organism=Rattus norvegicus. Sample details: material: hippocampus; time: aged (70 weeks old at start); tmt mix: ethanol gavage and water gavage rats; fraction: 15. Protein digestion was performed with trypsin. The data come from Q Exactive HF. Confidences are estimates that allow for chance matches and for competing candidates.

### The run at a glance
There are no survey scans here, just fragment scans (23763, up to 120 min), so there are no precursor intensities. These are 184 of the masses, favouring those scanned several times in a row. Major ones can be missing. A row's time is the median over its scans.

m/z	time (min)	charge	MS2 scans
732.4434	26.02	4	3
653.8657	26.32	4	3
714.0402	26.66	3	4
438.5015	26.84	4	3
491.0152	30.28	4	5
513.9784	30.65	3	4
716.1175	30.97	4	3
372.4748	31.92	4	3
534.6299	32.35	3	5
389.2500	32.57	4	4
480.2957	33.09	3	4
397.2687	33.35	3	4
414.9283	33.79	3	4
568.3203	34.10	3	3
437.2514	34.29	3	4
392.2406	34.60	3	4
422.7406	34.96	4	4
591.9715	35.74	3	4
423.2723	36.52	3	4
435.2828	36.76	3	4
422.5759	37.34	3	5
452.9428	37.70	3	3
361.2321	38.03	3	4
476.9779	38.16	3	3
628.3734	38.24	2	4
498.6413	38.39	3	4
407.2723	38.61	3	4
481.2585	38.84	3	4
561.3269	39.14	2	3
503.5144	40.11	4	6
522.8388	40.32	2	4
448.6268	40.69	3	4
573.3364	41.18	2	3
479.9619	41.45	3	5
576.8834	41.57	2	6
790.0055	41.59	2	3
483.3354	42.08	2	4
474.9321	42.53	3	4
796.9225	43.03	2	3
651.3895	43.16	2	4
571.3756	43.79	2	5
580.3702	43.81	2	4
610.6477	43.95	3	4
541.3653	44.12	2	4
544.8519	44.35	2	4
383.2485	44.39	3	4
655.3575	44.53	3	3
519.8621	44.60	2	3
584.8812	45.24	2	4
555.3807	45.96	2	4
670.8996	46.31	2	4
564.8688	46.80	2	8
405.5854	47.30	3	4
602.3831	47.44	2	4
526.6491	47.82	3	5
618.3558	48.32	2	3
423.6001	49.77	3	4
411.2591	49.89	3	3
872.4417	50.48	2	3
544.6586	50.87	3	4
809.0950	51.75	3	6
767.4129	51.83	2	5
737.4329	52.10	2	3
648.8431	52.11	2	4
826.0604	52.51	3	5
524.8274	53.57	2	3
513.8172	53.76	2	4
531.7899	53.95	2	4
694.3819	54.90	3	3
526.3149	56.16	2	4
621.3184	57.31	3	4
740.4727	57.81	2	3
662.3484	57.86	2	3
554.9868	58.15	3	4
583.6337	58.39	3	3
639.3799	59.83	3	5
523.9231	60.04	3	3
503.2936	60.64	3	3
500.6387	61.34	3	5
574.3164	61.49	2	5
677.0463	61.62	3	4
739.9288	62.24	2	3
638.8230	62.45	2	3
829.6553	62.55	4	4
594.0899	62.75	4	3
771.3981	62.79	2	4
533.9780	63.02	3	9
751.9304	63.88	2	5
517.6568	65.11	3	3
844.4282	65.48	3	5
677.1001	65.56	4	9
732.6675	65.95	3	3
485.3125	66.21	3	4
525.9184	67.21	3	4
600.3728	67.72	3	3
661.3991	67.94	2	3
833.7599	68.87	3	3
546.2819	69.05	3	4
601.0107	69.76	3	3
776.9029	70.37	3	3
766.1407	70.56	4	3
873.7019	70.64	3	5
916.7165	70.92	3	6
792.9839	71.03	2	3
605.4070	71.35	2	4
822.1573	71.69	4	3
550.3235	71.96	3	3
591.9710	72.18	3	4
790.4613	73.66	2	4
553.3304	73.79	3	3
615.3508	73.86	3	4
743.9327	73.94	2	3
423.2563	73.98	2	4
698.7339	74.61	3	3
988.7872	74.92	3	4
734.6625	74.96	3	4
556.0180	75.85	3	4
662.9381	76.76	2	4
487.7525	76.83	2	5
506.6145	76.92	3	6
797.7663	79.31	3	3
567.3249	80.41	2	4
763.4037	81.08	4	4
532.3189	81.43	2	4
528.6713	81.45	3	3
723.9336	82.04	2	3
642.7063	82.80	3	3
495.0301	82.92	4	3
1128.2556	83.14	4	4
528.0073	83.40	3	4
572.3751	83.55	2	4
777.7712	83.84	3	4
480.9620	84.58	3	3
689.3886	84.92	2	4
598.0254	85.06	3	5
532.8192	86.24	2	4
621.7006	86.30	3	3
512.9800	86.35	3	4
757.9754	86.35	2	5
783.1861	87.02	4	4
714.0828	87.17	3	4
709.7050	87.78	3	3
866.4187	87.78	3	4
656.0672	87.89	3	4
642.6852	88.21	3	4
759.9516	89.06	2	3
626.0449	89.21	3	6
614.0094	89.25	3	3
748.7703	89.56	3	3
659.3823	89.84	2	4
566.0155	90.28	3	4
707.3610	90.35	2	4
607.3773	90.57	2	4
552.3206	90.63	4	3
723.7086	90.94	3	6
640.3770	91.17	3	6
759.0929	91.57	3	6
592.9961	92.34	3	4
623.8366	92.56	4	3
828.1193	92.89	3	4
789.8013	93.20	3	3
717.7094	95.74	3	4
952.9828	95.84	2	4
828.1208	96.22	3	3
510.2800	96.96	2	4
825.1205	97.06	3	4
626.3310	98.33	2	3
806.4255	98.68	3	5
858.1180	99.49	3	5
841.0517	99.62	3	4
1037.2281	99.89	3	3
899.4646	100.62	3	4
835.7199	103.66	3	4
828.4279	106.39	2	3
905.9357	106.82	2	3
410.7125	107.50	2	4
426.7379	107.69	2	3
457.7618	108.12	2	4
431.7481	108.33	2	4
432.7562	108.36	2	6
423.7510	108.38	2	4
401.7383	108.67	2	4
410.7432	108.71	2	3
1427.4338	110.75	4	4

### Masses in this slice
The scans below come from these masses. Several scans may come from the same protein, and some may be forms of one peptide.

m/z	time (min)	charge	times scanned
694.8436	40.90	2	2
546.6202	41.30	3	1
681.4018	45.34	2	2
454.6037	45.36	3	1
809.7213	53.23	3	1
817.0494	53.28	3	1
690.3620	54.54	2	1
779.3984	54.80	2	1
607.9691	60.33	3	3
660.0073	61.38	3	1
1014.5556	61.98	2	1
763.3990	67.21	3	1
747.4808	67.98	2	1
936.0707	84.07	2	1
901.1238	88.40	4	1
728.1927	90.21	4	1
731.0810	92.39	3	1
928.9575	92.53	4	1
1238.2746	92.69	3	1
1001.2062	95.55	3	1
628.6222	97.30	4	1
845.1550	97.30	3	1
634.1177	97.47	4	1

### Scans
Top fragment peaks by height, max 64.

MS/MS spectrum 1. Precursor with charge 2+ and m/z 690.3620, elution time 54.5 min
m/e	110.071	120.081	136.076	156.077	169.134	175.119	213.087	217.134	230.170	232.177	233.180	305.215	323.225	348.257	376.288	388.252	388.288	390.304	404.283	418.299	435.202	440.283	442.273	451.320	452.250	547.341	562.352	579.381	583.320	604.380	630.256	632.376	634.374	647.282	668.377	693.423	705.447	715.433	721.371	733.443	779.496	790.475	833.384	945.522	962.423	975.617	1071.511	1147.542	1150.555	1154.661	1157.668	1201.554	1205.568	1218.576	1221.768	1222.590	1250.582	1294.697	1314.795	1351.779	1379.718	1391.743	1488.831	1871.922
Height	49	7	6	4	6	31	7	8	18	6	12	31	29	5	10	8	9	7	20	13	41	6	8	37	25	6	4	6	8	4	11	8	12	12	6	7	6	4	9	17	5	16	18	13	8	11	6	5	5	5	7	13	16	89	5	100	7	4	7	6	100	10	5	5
Assignments: 175.119 = y1, 435.202 = y3, 647.282 = y5, 833.384 = y7, 962.423 = y8, 418.299 = b1, 547.341 = b2, 634.374 = b3, 733.443 = b4, 945.522 = b6, 630.256 = y5-NH3, 715.433 = b4-H2O, 390.304 = a1, 705.447 = a4, 1379.718 = precursor, 305.215 = cleaved tag
Sequence: [TMTpro]-LESVPDMER
Chance of being right: 0.99
Source protein: Active breakpoint cluster region-related protein (Abr, A0A8I6A3Q6)

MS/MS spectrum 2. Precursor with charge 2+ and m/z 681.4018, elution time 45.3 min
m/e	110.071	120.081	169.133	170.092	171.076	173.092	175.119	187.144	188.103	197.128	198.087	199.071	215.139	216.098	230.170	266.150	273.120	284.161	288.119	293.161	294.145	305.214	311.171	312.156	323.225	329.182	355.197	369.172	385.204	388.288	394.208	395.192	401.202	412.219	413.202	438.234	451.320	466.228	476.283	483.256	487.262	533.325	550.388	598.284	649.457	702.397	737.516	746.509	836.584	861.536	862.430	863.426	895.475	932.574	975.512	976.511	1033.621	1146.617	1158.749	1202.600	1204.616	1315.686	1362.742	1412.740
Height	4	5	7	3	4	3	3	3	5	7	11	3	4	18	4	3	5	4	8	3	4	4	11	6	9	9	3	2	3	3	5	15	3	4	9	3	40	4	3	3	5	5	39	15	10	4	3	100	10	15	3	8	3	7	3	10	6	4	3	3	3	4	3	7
Assignments: 451.320 = y1, 550.388 = y2, 649.457 = y3, 746.509 = y4, 861.536 = y5, 932.574 = y6, 1033.621 = y7, 216.098 = b2, 329.182 = b3, 198.087 = b2-H2O, 199.071 = b2-NH3, 311.171 = b3-H2O, 312.156 = b3-NH3, 412.219 = b4-H2O, 413.202 = b4-NH3, 483.256 = b5-H2O, 598.284 = b6-H2O, 188.103 = a2, 169.133 = internal PV-CO, 173.092 = internal TA, 187.144 = internal LT-CO, 197.128 = internal PV, 215.139 = internal LT, 288.119 = internal TAD, 401.202 = internal LTAD, 305.214 = cleaved tag
Sequence: QSLTADPVVK[TMTpro]
Chance of being right: 0.99
Source protein: Heat shock 70 kDa protein 4 (Hspa4, O88600)

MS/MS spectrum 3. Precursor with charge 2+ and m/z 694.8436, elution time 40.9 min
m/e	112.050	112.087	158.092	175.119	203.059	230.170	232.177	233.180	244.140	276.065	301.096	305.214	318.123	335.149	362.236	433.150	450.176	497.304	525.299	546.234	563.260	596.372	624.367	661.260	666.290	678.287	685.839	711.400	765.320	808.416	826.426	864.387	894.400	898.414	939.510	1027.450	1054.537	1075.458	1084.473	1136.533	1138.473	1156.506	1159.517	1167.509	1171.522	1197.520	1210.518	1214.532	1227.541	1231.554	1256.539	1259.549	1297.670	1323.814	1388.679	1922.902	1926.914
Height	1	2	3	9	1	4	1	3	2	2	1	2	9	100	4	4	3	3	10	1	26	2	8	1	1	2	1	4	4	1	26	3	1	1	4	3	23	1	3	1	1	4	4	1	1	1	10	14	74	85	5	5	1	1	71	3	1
Assignments: 175.119 = y1, 335.149 = y2, 450.176 = y3, 563.260 = y4, 678.287 = y5, 765.320 = y6, 864.387 = y7, 1027.450 = y8, 362.236 = b1, 525.299 = b2, 624.367 = b3, 711.400 = b4, 826.426 = b5, 939.510 = b6, 1054.537 = b7, 158.092 = y1-NH3, 318.123 = y2-NH3, 433.150 = y3-NH3, 546.234 = y4-NH3, 661.260 = y5-NH3, 808.416 = b5-H2O, 497.304 = a2, 596.372 = a3, 685.839 = precursor-H2O++, 1388.679 = precursor, 276.065 = internal DC[Carbamidomethyl], 112.087 = R-NH3 immonium, 305.214 = cleaved tag
Sequence: [TMTpro]-GYVSDIDC[Carbamidomethyl]R
Chance of being right: 0.99
Source protein: Glutamate--cysteine ligase catalytic subunit (Gclc, P19468)

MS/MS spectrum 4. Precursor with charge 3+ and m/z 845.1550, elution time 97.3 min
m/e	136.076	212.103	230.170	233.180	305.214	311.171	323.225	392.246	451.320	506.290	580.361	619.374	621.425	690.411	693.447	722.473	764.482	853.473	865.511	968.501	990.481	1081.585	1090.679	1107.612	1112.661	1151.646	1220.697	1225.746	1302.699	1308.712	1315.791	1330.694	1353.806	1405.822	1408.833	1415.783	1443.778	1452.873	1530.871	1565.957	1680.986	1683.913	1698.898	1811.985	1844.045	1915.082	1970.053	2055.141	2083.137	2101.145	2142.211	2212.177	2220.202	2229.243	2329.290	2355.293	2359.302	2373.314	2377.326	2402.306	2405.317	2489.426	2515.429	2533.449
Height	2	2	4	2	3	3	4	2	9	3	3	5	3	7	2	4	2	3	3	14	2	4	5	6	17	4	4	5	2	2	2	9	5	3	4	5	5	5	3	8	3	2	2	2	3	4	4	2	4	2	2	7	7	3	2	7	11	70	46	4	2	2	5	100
Assignments: none made
Sequence: unknown

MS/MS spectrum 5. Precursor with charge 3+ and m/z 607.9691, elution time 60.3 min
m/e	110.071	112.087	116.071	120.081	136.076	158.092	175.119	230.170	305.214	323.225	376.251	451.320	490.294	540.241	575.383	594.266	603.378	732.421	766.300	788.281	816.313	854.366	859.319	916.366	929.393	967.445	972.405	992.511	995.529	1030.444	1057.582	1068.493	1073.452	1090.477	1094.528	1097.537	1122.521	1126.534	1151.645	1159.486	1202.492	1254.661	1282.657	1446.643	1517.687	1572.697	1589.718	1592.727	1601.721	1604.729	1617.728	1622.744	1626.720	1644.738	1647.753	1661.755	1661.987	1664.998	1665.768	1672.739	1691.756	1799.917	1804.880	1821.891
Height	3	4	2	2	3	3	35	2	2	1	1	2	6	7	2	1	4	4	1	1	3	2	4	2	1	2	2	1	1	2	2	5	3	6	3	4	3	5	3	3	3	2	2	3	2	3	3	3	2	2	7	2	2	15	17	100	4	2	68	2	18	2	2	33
Assignments: 175.119 = y1, 540.241 = y4, 854.366 = y7, 967.445 = y8, 1068.493 = y9, 1446.643 = y13, 376.251 = b1, 490.294 = b3, 603.378 = b4, 1282.657 = b10, 158.092 = y1-NH3, 766.300 = y6-NH3, 1202.492 = y10-NH3, 575.383 = a4, 1254.661 = a10, 1821.891 = precursor, 112.087 = R-NH3 immonium, 136.076 = Y immonium, 305.214 = cleaved tag
Sequence: [TMTpro]-AGGIETIANEYSDR with a sodium ion in place of a proton (+21.982 Da); the site is not settled
Chance of being right: 0.90
Source protein: Heat shock 70 kDa protein 4 (Hspa4, O88600)

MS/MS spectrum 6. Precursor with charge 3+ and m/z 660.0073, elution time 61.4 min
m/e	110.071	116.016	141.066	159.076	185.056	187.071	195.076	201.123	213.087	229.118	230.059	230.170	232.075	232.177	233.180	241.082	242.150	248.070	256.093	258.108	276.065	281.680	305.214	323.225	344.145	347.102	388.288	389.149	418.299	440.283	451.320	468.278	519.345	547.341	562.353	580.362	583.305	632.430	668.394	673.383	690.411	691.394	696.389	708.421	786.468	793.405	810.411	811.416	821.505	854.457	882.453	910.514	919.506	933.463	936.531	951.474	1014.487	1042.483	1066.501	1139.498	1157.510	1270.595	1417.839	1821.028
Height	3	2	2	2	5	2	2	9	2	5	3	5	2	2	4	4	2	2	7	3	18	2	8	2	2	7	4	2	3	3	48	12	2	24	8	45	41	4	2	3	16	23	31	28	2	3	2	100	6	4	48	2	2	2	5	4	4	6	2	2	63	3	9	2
Assignments: 451.320 = y1, 580.362 = y2, 708.421 = y3, 821.505 = y4, 936.531 = y5, 468.278 = b1, 583.305 = b2, 696.389 = b3, 811.416 = b4, 882.453 = b5, 1042.483 = b6, 1157.510 = b7, 1270.595 = b8, 562.353 = y2-H2O, 281.680 = y2-H2O++, 690.411 = y3-H2O, 691.394 = y3-NH3, 919.506 = y5-NH3, 793.405 = b4-H2O, 1139.498 = b7-H2O, 440.283 = a1, 668.394 = a3, 854.457 = a5, 1014.487 = a6, 159.076 = internal DA-CO, 187.071 = internal DA, 201.123 = internal DL-CO, 229.118 = internal DL, 232.075 = internal AC[Carbamidomethyl], 242.150 = internal IQ, 248.070 = internal C[Carbamidomethyl]D-CO, 258.108 = internal QE, 276.065 = internal C[Carbamidomethyl]D, 344.145 = internal DLD, 347.102 = internal DAC[Carbamidomethyl], 389.149 = internal C[Carbamidomethyl]DI, 305.214 = cleaved tag
Sequence: [TMTpro]-YDLDAC[Carbamidomethyl]DIQEK[TMTpro]
Chance of being right: 0.99
Source protein: Cyclin-G-associated kinase (Gak, P97874)

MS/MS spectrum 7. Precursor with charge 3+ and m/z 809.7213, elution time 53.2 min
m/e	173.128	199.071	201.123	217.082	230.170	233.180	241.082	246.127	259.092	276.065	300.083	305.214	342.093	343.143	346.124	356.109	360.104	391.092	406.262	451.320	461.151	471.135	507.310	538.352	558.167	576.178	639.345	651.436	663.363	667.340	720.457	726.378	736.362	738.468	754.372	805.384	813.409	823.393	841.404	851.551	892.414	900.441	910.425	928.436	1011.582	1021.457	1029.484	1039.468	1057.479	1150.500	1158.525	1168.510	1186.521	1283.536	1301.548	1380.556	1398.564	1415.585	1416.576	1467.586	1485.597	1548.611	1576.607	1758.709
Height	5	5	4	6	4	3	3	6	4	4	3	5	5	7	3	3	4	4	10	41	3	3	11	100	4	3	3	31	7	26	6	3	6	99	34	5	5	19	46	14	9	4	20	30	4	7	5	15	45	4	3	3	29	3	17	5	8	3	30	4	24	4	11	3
Assignments: 451.320 = y1, 538.352 = y2, 651.436 = y3, 738.468 = y4, 851.551 = y5, 1011.582 = y6, 406.262 = b1, 507.310 = b2, 667.340 = b3, 754.372 = b4, 841.404 = b5, 928.436 = b6, 1057.479 = b7, 1186.521 = b8, 1301.548 = b9, 1416.576 = b10, 1576.607 = b11, 720.457 = y4-H2O, 736.362 = b4-H2O, 823.393 = b5-H2O, 910.425 = b6-H2O, 1039.468 = b7-H2O, 1168.510 = b8-H2O, 1283.536 = b9-H2O, 1398.564 = b10-H2O, 1758.709 = b13-H2O, 639.345 = a3, 726.378 = a4, 813.409 = a5, 900.441 = a6, 1029.484 = a7, 1158.525 = a8, 1548.611 = a11, 173.128 = internal IS-CO, 199.071 = internal SE-H2O, 201.123 = internal IS, 217.082 = internal SE, 241.082 = internal EE-H2O, 259.092 = internal EE, 276.065 = internal DC[Carbamidomethyl], 342.093 = internal EDD-H2O, 346.124 = internal SEE, 360.104 = internal EDD, 391.092 = internal DDC[Carbamidomethyl], 461.151 = internal SEED, 305.214 = cleaved tag
Sequence: [TMTpro]-TTC[Carbamidomethyl]SSSEEDDC[Carbamidomethyl]ISLSK[TMTpro]
Chance of being right: 0.99
Source protein: Mitochondrial fission regulator 1-like (Mtfr1l, Q5XII9)

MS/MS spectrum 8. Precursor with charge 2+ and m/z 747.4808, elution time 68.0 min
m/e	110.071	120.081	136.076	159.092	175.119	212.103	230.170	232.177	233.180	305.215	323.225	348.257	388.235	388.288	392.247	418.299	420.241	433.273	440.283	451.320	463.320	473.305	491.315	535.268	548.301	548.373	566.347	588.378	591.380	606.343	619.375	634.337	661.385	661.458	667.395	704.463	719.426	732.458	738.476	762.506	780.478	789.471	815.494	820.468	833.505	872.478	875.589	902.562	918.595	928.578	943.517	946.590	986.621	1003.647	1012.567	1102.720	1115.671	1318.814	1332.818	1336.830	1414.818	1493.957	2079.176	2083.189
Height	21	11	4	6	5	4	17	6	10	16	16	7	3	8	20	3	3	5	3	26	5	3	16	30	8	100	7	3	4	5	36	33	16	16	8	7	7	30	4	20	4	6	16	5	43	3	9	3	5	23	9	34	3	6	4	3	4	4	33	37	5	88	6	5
Assignments: 451.320 = y1, 548.373 = y2, 661.458 = y3, 762.506 = y4, 875.589 = y5, 1003.647 = y6, 1102.720 = y7, 392.247 = b1, 491.315 = b2, 619.375 = b3, 732.458 = b4, 833.505 = b5, 946.590 = b6, 986.621 = y6-NH3, 473.305 = b2-H2O, 815.494 = b5-H2O, 928.578 = b6-H2O, 463.320 = a2, 591.380 = a3, 704.463 = a4, 918.595 = a6, 738.476 = precursor-H2O++, 1493.957 = precursor, 305.215 = cleaved tag
Sequence: [TMTpro]-SVQITLPK[TMTpro]
Chance of being right: 0.99
Source protein: KIAA0319 like (Kiaa0319l, A0A8I6APE1)

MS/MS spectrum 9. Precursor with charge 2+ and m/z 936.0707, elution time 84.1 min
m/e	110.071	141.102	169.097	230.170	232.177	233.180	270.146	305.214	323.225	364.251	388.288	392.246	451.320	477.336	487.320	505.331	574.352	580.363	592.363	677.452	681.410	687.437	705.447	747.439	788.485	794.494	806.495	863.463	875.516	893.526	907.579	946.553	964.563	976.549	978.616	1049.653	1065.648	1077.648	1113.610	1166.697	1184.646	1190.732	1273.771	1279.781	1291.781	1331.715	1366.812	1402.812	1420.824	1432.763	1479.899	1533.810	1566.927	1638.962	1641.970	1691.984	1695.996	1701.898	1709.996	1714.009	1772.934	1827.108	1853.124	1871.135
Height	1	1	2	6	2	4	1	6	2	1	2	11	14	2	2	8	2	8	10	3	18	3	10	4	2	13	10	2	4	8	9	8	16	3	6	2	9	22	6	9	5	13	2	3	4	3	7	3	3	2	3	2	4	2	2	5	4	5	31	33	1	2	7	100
Assignments: 451.320 = y1, 580.363 = y2, 681.410 = y3, 794.494 = y4, 907.579 = y5, 978.616 = y6, 1065.648 = y7, 1166.697 = y8, 1279.781 = y9, 1366.812 = y10, 1479.899 = y11, 392.246 = b1, 505.331 = b2, 592.363 = b3, 705.447 = b4, 806.495 = b5, 893.526 = b6, 964.563 = b7, 1077.648 = b8, 1190.732 = b9, 1291.781 = b10, 1420.824 = b11, 487.320 = b2-H2O, 574.352 = b3-H2O, 687.437 = b4-H2O, 788.485 = b5-H2O, 875.516 = b6-H2O, 946.553 = b7-H2O, 1273.771 = b10-H2O, 1402.812 = b11-H2O, 364.251 = a1, 477.336 = a2, 677.452 = a4, 1049.653 = a8, 1871.135 = precursor, 305.214 = cleaved tag
Sequence: [TMTpro]-SISLTSALLTEK[TMTpro]
Chance of being right: 0.99
Source protein: CAP-Gly domain-containing linker protein 1 (Clip1, Q9JK25)

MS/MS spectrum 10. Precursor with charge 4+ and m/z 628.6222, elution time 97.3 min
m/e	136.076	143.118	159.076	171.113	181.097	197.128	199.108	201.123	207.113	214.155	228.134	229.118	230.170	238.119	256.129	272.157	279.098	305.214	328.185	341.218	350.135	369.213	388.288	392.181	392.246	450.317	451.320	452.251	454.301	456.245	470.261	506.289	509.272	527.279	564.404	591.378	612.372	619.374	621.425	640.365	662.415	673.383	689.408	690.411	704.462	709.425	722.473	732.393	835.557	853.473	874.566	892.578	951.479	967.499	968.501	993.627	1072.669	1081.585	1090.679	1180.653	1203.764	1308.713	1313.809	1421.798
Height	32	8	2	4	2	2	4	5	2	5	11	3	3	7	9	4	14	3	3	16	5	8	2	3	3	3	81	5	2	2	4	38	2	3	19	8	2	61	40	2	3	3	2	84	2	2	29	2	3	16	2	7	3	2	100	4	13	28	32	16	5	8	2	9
Assignments: 451.320 = y1, 564.404 = y2, 621.425 = y3, 722.473 = y4, 835.557 = y5, 892.578 = y6, 993.627 = y7, 1090.679 = y8, 1203.764 = y9, 392.246 = b1, 506.289 = b2, 619.374 = b3, 690.411 = b4, 853.473 = b5, 968.501 = b6, 1081.585 = b7, 1180.653 = b8, 1308.713 = b9, 1421.798 = b10, 704.462 = y4-H2O, 874.566 = y6-H2O, 1072.669 = y8-H2O, 1313.809 = y10-H2O, 673.383 = b4-NH3, 951.479 = b6-NH3, 591.378 = a3, 662.415 = a4, 143.118 = internal GL-CO, 159.076 = internal TG, 171.113 = internal GL, 181.097 = internal PT-H2O, 199.108 = internal PT, 201.123 = internal DI-CO, 228.134 = internal NL, 229.118 = internal DI, 238.119 = internal PTG-H2O, 256.129 = internal PTG, 279.098 = internal YD, 328.185 = internal DIV, 341.218 = internal IVQ, 350.135 = internal AYD, 369.213 = internal LPTG, 392.181 = internal YDI, 454.301 = internal IVQL, 456.245 = internal DIVQ, 470.261 = internal PTGLT, 527.279 = internal PTGLTG, 136.076 = Y immonium, 305.214 = cleaved tag
Sequence: [TMTpro]-SNLAYDIVQLPTGLTGIK[TMTpro]
Chance of being right: 0.99
Source protein: Heat shock 70 kDa protein 4 (Hspa4, O88600)

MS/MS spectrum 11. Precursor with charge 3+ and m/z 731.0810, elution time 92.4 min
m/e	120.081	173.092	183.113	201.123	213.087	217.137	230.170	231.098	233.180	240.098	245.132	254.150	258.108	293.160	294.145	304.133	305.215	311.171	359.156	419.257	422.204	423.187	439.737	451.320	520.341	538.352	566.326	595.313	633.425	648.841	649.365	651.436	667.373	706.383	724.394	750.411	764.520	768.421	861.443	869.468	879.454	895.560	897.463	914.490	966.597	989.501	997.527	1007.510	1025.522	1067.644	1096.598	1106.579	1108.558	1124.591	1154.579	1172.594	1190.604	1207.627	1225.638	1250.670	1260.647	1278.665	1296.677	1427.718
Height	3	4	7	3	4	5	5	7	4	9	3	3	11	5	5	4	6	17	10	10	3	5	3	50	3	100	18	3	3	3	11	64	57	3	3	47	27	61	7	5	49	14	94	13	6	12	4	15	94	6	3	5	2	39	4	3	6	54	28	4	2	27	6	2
Assignments: 451.320 = y1, 538.352 = y2, 651.436 = y3, 764.520 = y4, 895.560 = y5, 966.597 = y6, 1067.644 = y7, 419.257 = b1, 566.326 = b2, 667.373 = b3, 768.421 = b4, 897.463 = b5, 1025.522 = b6, 1124.591 = b7, 1225.638 = b8, 1296.677 = b9, 1427.718 = b10, 520.341 = y2-H2O, 633.425 = y3-H2O, 649.365 = b3-H2O, 750.411 = b4-H2O, 879.454 = b5-H2O, 1007.510 = b6-H2O, 1106.579 = b7-H2O, 1207.627 = b8-H2O, 1278.665 = b9-H2O, 869.468 = a5, 997.527 = a6, 1096.598 = a7, 173.092 = internal TA, 183.113 = internal VT-H2O, 201.123 = internal VT, 213.087 = internal TE-H2O, 217.137 = internal ML-CO, 231.098 = internal TE, 240.098 = internal EQ-H2O, 245.132 = internal ML, 258.108 = internal EQ, 304.133 = internal TAM, 359.156 = internal TEQ, 120.081 = F immonium, 305.215 = cleaved tag
Sequence: [TMTpro]-NFTTEQVTAMLLSK[TMTpro]
Chance of being right: 0.99
Source protein: Heat shock 70 kDa protein 4 (Hspa4, O88600)

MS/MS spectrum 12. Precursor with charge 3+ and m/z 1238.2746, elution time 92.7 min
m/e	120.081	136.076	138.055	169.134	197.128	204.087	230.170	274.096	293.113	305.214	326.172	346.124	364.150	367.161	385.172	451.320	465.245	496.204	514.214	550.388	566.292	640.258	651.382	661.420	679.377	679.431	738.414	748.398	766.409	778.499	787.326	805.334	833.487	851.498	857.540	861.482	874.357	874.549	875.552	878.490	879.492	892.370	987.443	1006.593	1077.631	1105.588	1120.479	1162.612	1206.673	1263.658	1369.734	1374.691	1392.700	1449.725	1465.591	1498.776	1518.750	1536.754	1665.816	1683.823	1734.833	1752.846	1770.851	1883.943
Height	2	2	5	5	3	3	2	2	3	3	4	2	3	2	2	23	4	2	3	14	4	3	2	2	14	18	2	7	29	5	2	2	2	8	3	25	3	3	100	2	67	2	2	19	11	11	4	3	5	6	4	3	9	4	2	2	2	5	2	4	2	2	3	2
Assignments: 451.320 = y1, 550.388 = y2, 679.431 = y3, 778.499 = y4, 875.552 = y5, 1006.593 = y6, 1077.631 = y7, 1206.673 = y8, 1369.734 = y9, 1498.776 = y10, 465.245 = b1, 566.292 = b2, 679.377 = b3, 766.409 = b4, 879.492 = b5, 1105.588 = b7, 1162.612 = b8, 1263.658 = b9, 1392.700 = b10, 1449.725 = b11, 1536.754 = b12, 1683.823 = b13, 1770.851 = b14, 1883.943 = b15, 661.420 = y3-H2O, 857.540 = y5-H2O, 748.398 = b4-H2O, 861.482 = b5-H2O, 1374.691 = b10-H2O, 1518.750 = b12-H2O, 1665.816 = b13-H2O, 1752.846 = b14-H2O, 651.382 = a3, 738.414 = a4, 851.498 = a5, 169.134 = internal PV-CO, 197.128 = internal PV, 293.113 = internal EY, 326.172 = internal PVE, 346.124 = internal SEE, 364.150 = internal YEA, 385.172 = internal PEGT, 514.214 = internal PEGTE, 120.081 = F immonium, 136.076 = Y immonium, 305.214 = cleaved tag
Sequence: [TMTpro]-C[Carbamidomethyl]TLSLPEGTEGSFSIDSEEYEAMPVEVK[TMTpro]
Chance of being right: 0.99
Source protein: Acylglycerol kinase, mitochondrial (Agk, D3Z9L0)

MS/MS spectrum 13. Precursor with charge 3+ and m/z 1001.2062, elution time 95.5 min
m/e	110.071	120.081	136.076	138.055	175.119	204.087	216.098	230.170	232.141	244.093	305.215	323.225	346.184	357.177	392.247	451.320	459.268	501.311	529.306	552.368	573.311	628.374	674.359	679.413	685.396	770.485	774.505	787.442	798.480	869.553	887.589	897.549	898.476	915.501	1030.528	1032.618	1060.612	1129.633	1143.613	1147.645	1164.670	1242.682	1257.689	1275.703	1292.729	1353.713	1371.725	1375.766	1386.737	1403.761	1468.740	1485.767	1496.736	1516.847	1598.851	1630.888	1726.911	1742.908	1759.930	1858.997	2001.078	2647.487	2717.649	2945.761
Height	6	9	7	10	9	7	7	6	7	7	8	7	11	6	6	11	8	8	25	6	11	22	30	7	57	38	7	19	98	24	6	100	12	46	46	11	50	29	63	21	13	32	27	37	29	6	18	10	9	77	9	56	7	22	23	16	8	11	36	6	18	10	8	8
Assignments: 175.119 = y1, 232.141 = y2, 346.184 = y3, 459.268 = y4, 573.311 = y5, 674.359 = y6, 787.442 = y7, 915.501 = y8, 1030.528 = y9, 1143.613 = y10, 1242.682 = y11, 1371.725 = y12, 1485.767 = y13, 1598.851 = y14, 1726.911 = y15, 392.247 = b1, 529.306 = b2, 628.374 = b3, 685.396 = b4, 798.480 = b5, 897.549 = b6, 1060.612 = b7, 1147.645 = b8, 1275.703 = b9, 1403.761 = b10, 1516.847 = b11, 1630.888 = b12, 1759.930 = b13, 1858.997 = b14, 898.476 = y8-NH3, 1353.713 = y12-H2O, 1468.740 = y13-NH3, 1129.633 = b8-H2O, 1257.689 = b9-H2O, 1386.737 = b10-NH3, 1742.908 = b13-NH3, 501.311 = a2, 770.485 = a5, 869.553 = a6, 1032.618 = a7, 1375.766 = a10, 216.098 = internal SQ, 244.093 = internal NE, 357.177 = internal INE, 110.071 = H immonium, 136.076 = Y immonium, 305.215 = cleaved tag
Sequence: [TMTpro]-SHVGLVYSQQINEVLDQLTNLNGR
Chance of being right: 0.99
Source protein: MAP kinase-activating death domain protein (Madd, O08873)

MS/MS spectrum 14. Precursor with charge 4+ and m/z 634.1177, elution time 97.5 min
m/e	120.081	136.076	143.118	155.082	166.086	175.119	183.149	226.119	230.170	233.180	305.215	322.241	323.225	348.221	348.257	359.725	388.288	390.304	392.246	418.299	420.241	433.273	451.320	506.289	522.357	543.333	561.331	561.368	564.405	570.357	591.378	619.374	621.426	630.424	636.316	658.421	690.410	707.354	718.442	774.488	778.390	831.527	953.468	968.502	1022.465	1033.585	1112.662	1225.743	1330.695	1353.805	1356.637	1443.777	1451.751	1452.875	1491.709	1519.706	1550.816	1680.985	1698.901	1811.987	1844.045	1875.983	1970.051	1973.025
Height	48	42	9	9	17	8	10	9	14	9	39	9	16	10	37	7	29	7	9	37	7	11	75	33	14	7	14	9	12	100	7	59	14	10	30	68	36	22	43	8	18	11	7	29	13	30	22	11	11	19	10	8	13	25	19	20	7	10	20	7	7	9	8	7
Assignments: none made
Sequence: unidentified

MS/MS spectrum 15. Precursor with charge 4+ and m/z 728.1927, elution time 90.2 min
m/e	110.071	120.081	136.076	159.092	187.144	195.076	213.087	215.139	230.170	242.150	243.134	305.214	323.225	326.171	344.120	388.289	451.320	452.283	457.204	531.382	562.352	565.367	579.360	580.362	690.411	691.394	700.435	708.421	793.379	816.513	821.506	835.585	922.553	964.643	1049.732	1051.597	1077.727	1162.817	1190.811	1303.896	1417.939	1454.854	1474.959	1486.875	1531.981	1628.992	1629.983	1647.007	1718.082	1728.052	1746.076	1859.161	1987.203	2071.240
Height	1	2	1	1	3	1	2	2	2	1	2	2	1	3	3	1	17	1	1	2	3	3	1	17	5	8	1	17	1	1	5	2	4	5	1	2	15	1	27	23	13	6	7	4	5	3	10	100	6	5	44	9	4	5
Assignments: 451.320 = y1, 580.362 = y2, 708.421 = y3, 821.506 = y4, 922.553 = y5, 1051.597 = y6, 964.643 = b3, 1077.727 = b4, 1190.811 = b5, 1303.896 = b6, 1417.939 = b7, 1474.959 = b8, 1531.981 = b9, 1647.007 = b10, 1746.076 = b11, 1859.161 = b12, 562.352 = y2-H2O, 690.411 = y3-H2O, 691.394 = y3-NH3, 1628.992 = b10-H2O, 1629.983 = b10-NH3, 1728.052 = b11-H2O, 2071.240 = b14-H2O, 1049.732 = a4, 1162.817 = a5, 1718.082 = a11, 187.144 = internal TL-CO, 215.139 = internal TL, 242.150 = internal QL, 243.134 = internal LE, 344.120 = internal NGGD, 305.214 = cleaved tag
Sequence: [TMTpro]-K[TMTpro]VQLLLNGGDVLETLQEK[TMTpro]
Chance of being right: 0.99
Source protein: Glutamate--cysteine ligase catalytic subunit (Gclc, P19468)

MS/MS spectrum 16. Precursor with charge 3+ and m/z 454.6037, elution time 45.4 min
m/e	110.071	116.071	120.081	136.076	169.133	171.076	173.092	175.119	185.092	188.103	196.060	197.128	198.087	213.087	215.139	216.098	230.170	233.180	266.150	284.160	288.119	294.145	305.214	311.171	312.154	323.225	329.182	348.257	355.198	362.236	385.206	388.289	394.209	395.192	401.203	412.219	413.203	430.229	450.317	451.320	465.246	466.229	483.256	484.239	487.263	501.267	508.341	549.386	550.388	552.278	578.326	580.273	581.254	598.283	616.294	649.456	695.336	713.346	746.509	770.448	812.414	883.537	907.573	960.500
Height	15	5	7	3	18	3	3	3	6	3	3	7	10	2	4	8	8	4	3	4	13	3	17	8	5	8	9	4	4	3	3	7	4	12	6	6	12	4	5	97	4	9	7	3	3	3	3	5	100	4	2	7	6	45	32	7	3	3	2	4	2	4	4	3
Same neutral mass as scan 2, in a different charge state and at about the same time. Recurring here: scan 2's b2, b3, y1, y2, y3 and y4.
Assignments: 451.320 = y1, 550.388 = y2, 649.456 = y3, 746.509 = y4, 216.098 = b2, 329.182 = b3, 430.229 = b4, 501.267 = b5, 616.294 = b6, 713.346 = b7, 812.414 = b8, 198.087 = b2-H2O, 311.171 = b3-H2O, 312.154 = b3-NH3, 412.219 = b4-H2O, 413.203 = b4-NH3, 483.256 = b5-H2O, 484.239 = b5-NH3, 598.283 = b6-H2O, 695.336 = b7-H2O, 188.103 = a2, 169.133 = internal PV-CO, 173.092 = internal TA, 185.092 = internal DP-CO, 197.128 = internal PV, 213.087 = internal DP, 215.139 = internal LT, 288.119 = internal TAD, 401.203 = internal LTAD, 305.214 = cleaved tag
Sequence: QSLTADPVVK[TMTpro]
Chance of being right: 0.99
Source protein: Heat shock 70 kDa protein 4 (Hspa4, O88600)

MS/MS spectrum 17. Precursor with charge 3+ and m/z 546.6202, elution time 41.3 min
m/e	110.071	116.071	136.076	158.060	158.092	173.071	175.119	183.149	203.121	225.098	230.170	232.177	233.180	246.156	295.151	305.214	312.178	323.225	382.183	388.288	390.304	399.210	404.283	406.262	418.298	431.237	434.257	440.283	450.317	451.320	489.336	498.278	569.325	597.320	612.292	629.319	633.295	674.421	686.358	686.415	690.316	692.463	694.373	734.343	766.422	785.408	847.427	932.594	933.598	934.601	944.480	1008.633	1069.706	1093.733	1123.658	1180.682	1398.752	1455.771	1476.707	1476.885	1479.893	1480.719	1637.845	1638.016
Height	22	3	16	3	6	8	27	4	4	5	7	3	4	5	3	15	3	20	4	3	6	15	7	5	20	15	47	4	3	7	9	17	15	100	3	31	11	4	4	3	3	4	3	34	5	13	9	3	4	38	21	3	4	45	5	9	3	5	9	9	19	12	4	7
Assignments: 175.119 = y1, 431.237 = y3, 633.295 = y5, 734.343 = y6, 847.427 = y7, 944.480 = y8, 434.257 = b1, 597.320 = b2, 694.373 = b3, 158.092 = y1-NH3, 406.262 = a1, 569.325 = a2, 1637.845 = precursor, 136.076 = Y immonium, 305.214 = cleaved tag
Sequence: [TMTpro]-EYPPITSDQQR
Chance of being right: 0.99
Source protein: Occludin (Ocln, Q6P6T5)

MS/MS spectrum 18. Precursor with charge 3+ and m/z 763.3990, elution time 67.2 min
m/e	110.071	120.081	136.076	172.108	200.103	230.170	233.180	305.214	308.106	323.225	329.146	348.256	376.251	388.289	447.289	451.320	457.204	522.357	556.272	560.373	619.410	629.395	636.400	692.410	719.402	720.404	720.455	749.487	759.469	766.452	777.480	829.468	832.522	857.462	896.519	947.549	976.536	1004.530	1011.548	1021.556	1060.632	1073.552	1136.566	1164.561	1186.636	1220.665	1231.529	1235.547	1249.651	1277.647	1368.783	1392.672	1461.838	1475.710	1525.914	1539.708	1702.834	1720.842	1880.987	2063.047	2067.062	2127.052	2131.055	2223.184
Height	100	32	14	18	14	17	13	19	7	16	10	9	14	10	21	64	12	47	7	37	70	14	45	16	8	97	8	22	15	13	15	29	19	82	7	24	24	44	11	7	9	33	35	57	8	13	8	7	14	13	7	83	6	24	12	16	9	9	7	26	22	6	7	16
Assignments: 451.320 = y1, 522.357 = y2, 636.400 = y3, 749.487 = y4, 896.519 = y5, 1011.548 = y6, 376.251 = b1, 447.289 = b2, 560.373 = b3, 720.404 = b4, 857.462 = b5, 1004.530 = b6, 1164.561 = b7, 1277.647 = b8, 1392.672 = b9, 1539.708 = b10, 832.522 = y5-CH4SO, 947.549 = y6-CH4SO, 1060.632 = y7-CH4SO, 1220.665 = y8-CH4SO, 1475.710 = b10-CH4SO, 1702.834 = b12-CH4SO, 348.256 = a1, 692.410 = a4, 829.468 = a5, 976.536 = a6, 1136.566 = a7, 1249.651 = a8, 308.106 = internal FC[Carbamidomethyl], 110.071 = H immonium, 120.081 = F immonium, 305.214 = cleaved tag
Sequence: [TMTpro]-AALC[Carbamidomethyl]HFC[Carbamidomethyl]IDM[Oxidation]LNAK[TMTpro]
Chance of being right: 0.99
Source protein: Alpha-soluble NSF attachment protein (Napa, P54921)

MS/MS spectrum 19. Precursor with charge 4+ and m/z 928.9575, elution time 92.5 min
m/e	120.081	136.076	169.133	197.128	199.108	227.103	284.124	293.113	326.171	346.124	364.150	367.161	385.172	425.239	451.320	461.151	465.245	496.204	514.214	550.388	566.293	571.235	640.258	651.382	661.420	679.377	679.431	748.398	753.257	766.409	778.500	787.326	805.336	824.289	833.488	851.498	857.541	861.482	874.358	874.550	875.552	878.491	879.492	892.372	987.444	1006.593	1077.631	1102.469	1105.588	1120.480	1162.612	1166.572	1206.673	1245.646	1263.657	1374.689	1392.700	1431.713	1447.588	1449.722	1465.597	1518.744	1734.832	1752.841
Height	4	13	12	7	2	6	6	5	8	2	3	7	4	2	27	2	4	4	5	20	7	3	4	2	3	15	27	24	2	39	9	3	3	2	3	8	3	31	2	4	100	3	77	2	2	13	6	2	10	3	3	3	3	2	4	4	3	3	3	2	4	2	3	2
Same neutral mass as scan 12, at another charge and at about the same time. Shared peaks include scan 12's y1, y2, y3, y4, y5, y6, y7 and y8.
Assignments: 451.320 = y1, 550.388 = y2, 679.431 = y3, 778.500 = y4, 875.552 = y5, 1006.593 = y6, 1077.631 = y7, 1206.673 = y8, 465.245 = b1, 566.293 = b2, 679.377 = b3, 766.409 = b4, 879.492 = b5, 1105.588 = b7, 1162.612 = b8, 1263.657 = b9, 1392.700 = b10, 1449.722 = b11, 661.420 = y3-H2O, 857.541 = y5-H2O, 748.398 = b4-H2O, 861.482 = b5-H2O, 1245.646 = b9-H2O, 1374.689 = b10-H2O, 1431.713 = b11-H2O, 1518.744 = b12-H2O, 1752.841 = b14-H2O, 651.382 = a3, 851.498 = a5, 169.133 = internal PV-CO, 197.128 = internal PV, 199.108 = internal PE-CO, 227.103 = internal PE, 284.124 = internal PEG, 293.113 = internal EY, 326.171 = internal PVE, 346.124 = internal SEE, 364.150 = internal YEA, 385.172 = internal PEGT, 425.239 = internal PVEV, 461.151 = internal DSEE, 514.214 = internal PEGTE, 571.235 = internal PEGTEG, 120.081 = F immonium, 136.076 = Y immonium
Sequence: [TMTpro]-C[Carbamidomethyl]TLSLPEGTEGSFSIDSEEYEAMPVEVK[TMTpro]
Chance of being right: 0.99
Source protein: Acylglycerol kinase, mitochondrial (Agk, D3Z9L0)

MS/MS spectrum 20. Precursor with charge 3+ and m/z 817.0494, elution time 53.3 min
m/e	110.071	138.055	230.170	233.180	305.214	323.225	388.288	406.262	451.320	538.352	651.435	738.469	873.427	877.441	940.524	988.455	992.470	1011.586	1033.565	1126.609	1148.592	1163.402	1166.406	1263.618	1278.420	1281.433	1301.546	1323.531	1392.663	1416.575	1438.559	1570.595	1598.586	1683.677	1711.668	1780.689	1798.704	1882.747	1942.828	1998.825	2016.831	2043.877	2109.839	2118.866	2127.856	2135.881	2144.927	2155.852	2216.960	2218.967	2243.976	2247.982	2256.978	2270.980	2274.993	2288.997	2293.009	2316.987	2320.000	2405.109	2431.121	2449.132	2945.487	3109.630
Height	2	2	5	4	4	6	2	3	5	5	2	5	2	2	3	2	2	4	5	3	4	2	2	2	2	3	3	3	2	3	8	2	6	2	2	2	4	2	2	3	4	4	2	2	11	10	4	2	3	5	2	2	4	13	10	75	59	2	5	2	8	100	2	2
Assignments: 451.320 = y1, 538.352 = y2, 651.435 = y3, 738.469 = y4, 1011.586 = y6, 1148.592 = y7, 1263.618 = y8, 1392.663 = y9, 1942.828 = y14, 2043.877 = y15, 406.262 = b1, 1301.546 = b9, 1438.559 = b10, 1598.586 = b11, 1711.668 = b12, 1798.704 = b13, 1998.825 = b15, 1780.689 = b13-H2O, 1570.595 = a11, 1683.677 = a12, 2449.132 = precursor, 305.214 = cleaved tag
Sequence: [TMTpro]-TTC[Carbamidomethyl]SSSEEDDC[Carbamidomethyl]ISLSK[TMTpro] plus a sodium ion in place of a proton (+21.982 Da), site not determined
Chance of being right: 0.40
Not ruled out: something unlisted (prob. 0.60)
Source protein: Mitochondrial fission regulator 1-like (Mtfr1l, Q5XII9), if the peptide is right

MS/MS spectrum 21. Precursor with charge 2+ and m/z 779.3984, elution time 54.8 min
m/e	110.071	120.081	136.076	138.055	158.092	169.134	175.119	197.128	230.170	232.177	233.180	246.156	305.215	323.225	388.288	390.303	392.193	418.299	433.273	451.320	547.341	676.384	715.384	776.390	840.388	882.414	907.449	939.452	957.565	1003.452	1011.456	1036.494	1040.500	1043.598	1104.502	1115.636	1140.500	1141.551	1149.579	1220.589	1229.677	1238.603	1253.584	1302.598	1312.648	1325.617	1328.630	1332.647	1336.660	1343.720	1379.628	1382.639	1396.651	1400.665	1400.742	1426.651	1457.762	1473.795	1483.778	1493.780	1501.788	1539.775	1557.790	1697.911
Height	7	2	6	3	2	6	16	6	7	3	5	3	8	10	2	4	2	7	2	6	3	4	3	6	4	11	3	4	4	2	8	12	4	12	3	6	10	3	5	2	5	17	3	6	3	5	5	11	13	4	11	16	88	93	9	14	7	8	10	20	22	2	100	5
Assignments: 175.119 = y1, 246.156 = y2, 882.414 = y7, 1011.456 = y8, 1140.500 = y9, 418.299 = b1, 547.341 = b2, 676.384 = b3, 907.449 = b5, 1036.494 = b6, 1149.579 = b7, 1312.648 = b8, 158.092 = y1-NH3, 392.193 = y3-NH3, 390.303 = a1, 1557.790 = precursor, 136.076 = Y immonium, 305.215 = cleaved tag
Sequence: [TMTpro]-IEEAC[Carbamidomethyl]EIYAR
Chance of being right: 0.90
Source protein: Alpha-soluble NSF attachment protein (Napa, P54921)

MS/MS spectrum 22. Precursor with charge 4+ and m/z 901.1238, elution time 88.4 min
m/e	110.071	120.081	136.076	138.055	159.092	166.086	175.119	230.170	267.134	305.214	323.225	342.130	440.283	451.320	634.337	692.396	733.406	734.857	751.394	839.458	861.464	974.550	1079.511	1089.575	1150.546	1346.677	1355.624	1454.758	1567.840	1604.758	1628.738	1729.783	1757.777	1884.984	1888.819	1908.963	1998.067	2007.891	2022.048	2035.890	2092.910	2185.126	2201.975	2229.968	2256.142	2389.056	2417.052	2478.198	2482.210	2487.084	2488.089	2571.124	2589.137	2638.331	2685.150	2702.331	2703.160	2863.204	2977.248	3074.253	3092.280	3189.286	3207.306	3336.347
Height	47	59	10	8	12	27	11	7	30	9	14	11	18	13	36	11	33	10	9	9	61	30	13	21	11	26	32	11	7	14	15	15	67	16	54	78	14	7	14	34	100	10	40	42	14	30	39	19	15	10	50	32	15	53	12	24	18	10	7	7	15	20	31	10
Assignments: 166.086 = y1, 267.134 = y2, 1355.624 = b8, 734.857 = b9++, 1628.738 = b10, 1757.777 = b11, 1888.819 = b12, 2035.890 = b13, 2092.910 = b14, 2229.968 = b15, 2487.084 = b17, 2571.124 = b18-NH3, 2685.150 = b19-NH3, 3074.253 = b22-NH3, 3189.286 = b23-NH3, 1729.783 = a11, 2007.891 = a13, 2201.975 = a15, 110.071 = H immonium, 120.081 = F immonium, 136.076 = Y immonium, 159.092 = W immonium, 305.214 = cleaved tag
Sequence: [TMTpro]-SEERPYC[Carbamidomethyl]EIC[Carbamidomethyl]EMFGHWATNC[Carbamidomethyl]NDDETF
Chance of being right: 0.90
Source protein: CAP-Gly domain-containing linker protein 1 (Clip1, Q9JK25)

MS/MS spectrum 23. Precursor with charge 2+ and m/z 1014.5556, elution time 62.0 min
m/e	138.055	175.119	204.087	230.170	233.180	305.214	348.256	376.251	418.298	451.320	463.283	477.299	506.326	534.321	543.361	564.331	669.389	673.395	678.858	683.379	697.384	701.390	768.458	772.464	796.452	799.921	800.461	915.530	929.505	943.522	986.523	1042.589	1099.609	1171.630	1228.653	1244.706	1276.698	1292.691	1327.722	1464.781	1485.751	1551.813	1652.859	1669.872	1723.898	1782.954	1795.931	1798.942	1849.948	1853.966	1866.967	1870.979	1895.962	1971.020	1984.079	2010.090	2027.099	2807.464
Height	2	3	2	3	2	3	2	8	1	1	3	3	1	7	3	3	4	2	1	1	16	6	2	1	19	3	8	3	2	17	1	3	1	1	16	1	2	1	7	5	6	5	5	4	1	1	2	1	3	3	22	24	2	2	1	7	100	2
Assignments: 175.119 = y1, 543.361 = y5, 929.505 = y8, 1042.589 = y9, 1171.630 = y10, 1327.722 = y12, 1464.781 = y13, 1551.813 = y14, 1652.859 = y15, 376.251 = b1, 477.299 = b2, 564.331 = b3, 701.390 = b4, 800.461 = b5, 986.523 = b7, 1099.609 = b8, 1228.653 = b9, 678.858 = b10++, 1485.751 = b11, 799.921 = b12++, 1669.872 = b13, 1782.954 = b14, 683.379 = b4-H2O, 348.256 = a1, 673.395 = a4, 772.464 = a5, 305.214 = cleaved tag
Sequence: [TMTpro]-ATSHVGEIEQELALAR
Chance of being right: 0.99
Source protein: CAP-Gly domain-containing linker protein 1 (Clip1, Q9JK25)

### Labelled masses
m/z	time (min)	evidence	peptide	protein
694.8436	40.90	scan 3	[TMTpro]-GYVSDIDC[Carbamidomethyl]R	Gclc
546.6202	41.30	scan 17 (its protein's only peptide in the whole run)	[TMTpro]-EYPPITSDQQR	Ocln (rests on one peptide)
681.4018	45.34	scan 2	QSLTADPVVK[TMTpro]	Hspa4
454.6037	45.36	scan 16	QSLTADPVVK[TMTpro]	Hspa4
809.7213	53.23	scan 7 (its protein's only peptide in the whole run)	[TMTpro]-TTC[Carbamidomethyl]SSSEEDDC[Carbamidomethyl]ISLSK[TMTpro]	Mtfr1l (rests on one peptide)
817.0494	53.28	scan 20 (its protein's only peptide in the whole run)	[TMTpro]-TTC[Carbamidomethyl]SSSEEDDC[Carbamidomethyl]ISLSK[TMTpro] with a sodium ion in place of a proton (+21.982 Da); the site is not settled (only a guess)	Mtfr1l, if the peptide is right (rests on one peptide)
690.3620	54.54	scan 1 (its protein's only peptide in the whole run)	[TMTpro]-LESVPDMER	Abr (rests on one peptide)
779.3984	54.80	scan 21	[TMTpro]-IEEAC[Carbamidomethyl]EIYAR	Napa
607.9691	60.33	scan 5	[TMTpro]-AGGIETIANEYSDR plus a sodium ion in place of a proton (+21.982 Da), site not determined	Hspa4
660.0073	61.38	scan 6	[TMTpro]-YDLDAC[Carbamidomethyl]DIQEK[TMTpro]	Gak
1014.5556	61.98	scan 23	[TMTpro]-ATSHVGEIEQELALAR	Clip1
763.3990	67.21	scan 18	[TMTpro]-AALC[Carbamidomethyl]HFC[Carbamidomethyl]IDM[Oxidation]LNAK[TMTpro]	Napa
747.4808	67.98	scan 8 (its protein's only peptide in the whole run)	[TMTpro]-SVQITLPK[TMTpro]	KIAA0319 like (A0A8I6APE1) (rests on one peptide)
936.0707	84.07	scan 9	[TMTpro]-SISLTSALLTEK[TMTpro]	Clip1
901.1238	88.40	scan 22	[TMTpro]-SEERPYC[Carbamidomethyl]EIC[Carbamidomethyl]EMFGHWATNC[Carbamidomethyl]NDDETF	Clip1
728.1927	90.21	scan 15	[TMTpro]-K[TMTpro]VQLLLNGGDVLETLQEK[TMTpro]	Gclc
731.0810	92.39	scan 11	[TMTpro]-NFTTEQVTAMLLSK[TMTpro]	Hspa4
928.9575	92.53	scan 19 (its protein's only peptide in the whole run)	[TMTpro]-C[Carbamidomethyl]TLSLPEGTEGSFSIDSEEYEAMPVEVK[TMTpro]	Agk (rests on one peptide)
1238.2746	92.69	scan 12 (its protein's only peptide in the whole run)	[TMTpro]-C[Carbamidomethyl]TLSLPEGTEGSFSIDSEEYEAMPVEVK[TMTpro]	Agk (rests on one peptide)
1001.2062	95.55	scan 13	[TMTpro]-SHVGLVYSQQINEVLDQLTNLNGR	Madd
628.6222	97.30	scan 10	[TMTpro]-SNLAYDIVQLPTGLTGIK[TMTpro]	Hspa4
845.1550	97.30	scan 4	not assigned	-
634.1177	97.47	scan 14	not assigned	-

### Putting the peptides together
- Scans 2, 5, 10, 11 and 16: 4 peptides of Heat shock 70 kDa protein 4 (Hspa4, O88600). These scans cover residues 20-33, 85-102, 111-124 and 755-764 of its 840 residues.
- Scans 3 and 15: 2 peptides of Glutamate--cysteine ligase catalytic subunit (Gclc, P19468). These scans cover residues 64-81 and 288-296 of its 637 residues.
- Scans 9, 22 and 23: 3 peptides of CAP-Gly domain-containing linker protein 1 (Clip1, Q9JK25). These scans cover residues 380-395, 1114-1125 and 1295-1320 of its 1320 residues.
- Scans 18 and 21: 2 peptides of Alpha-soluble NSF attachment protein (Napa, P54921). These scans cover residues 38-47 and 209-222 of its 295 residues.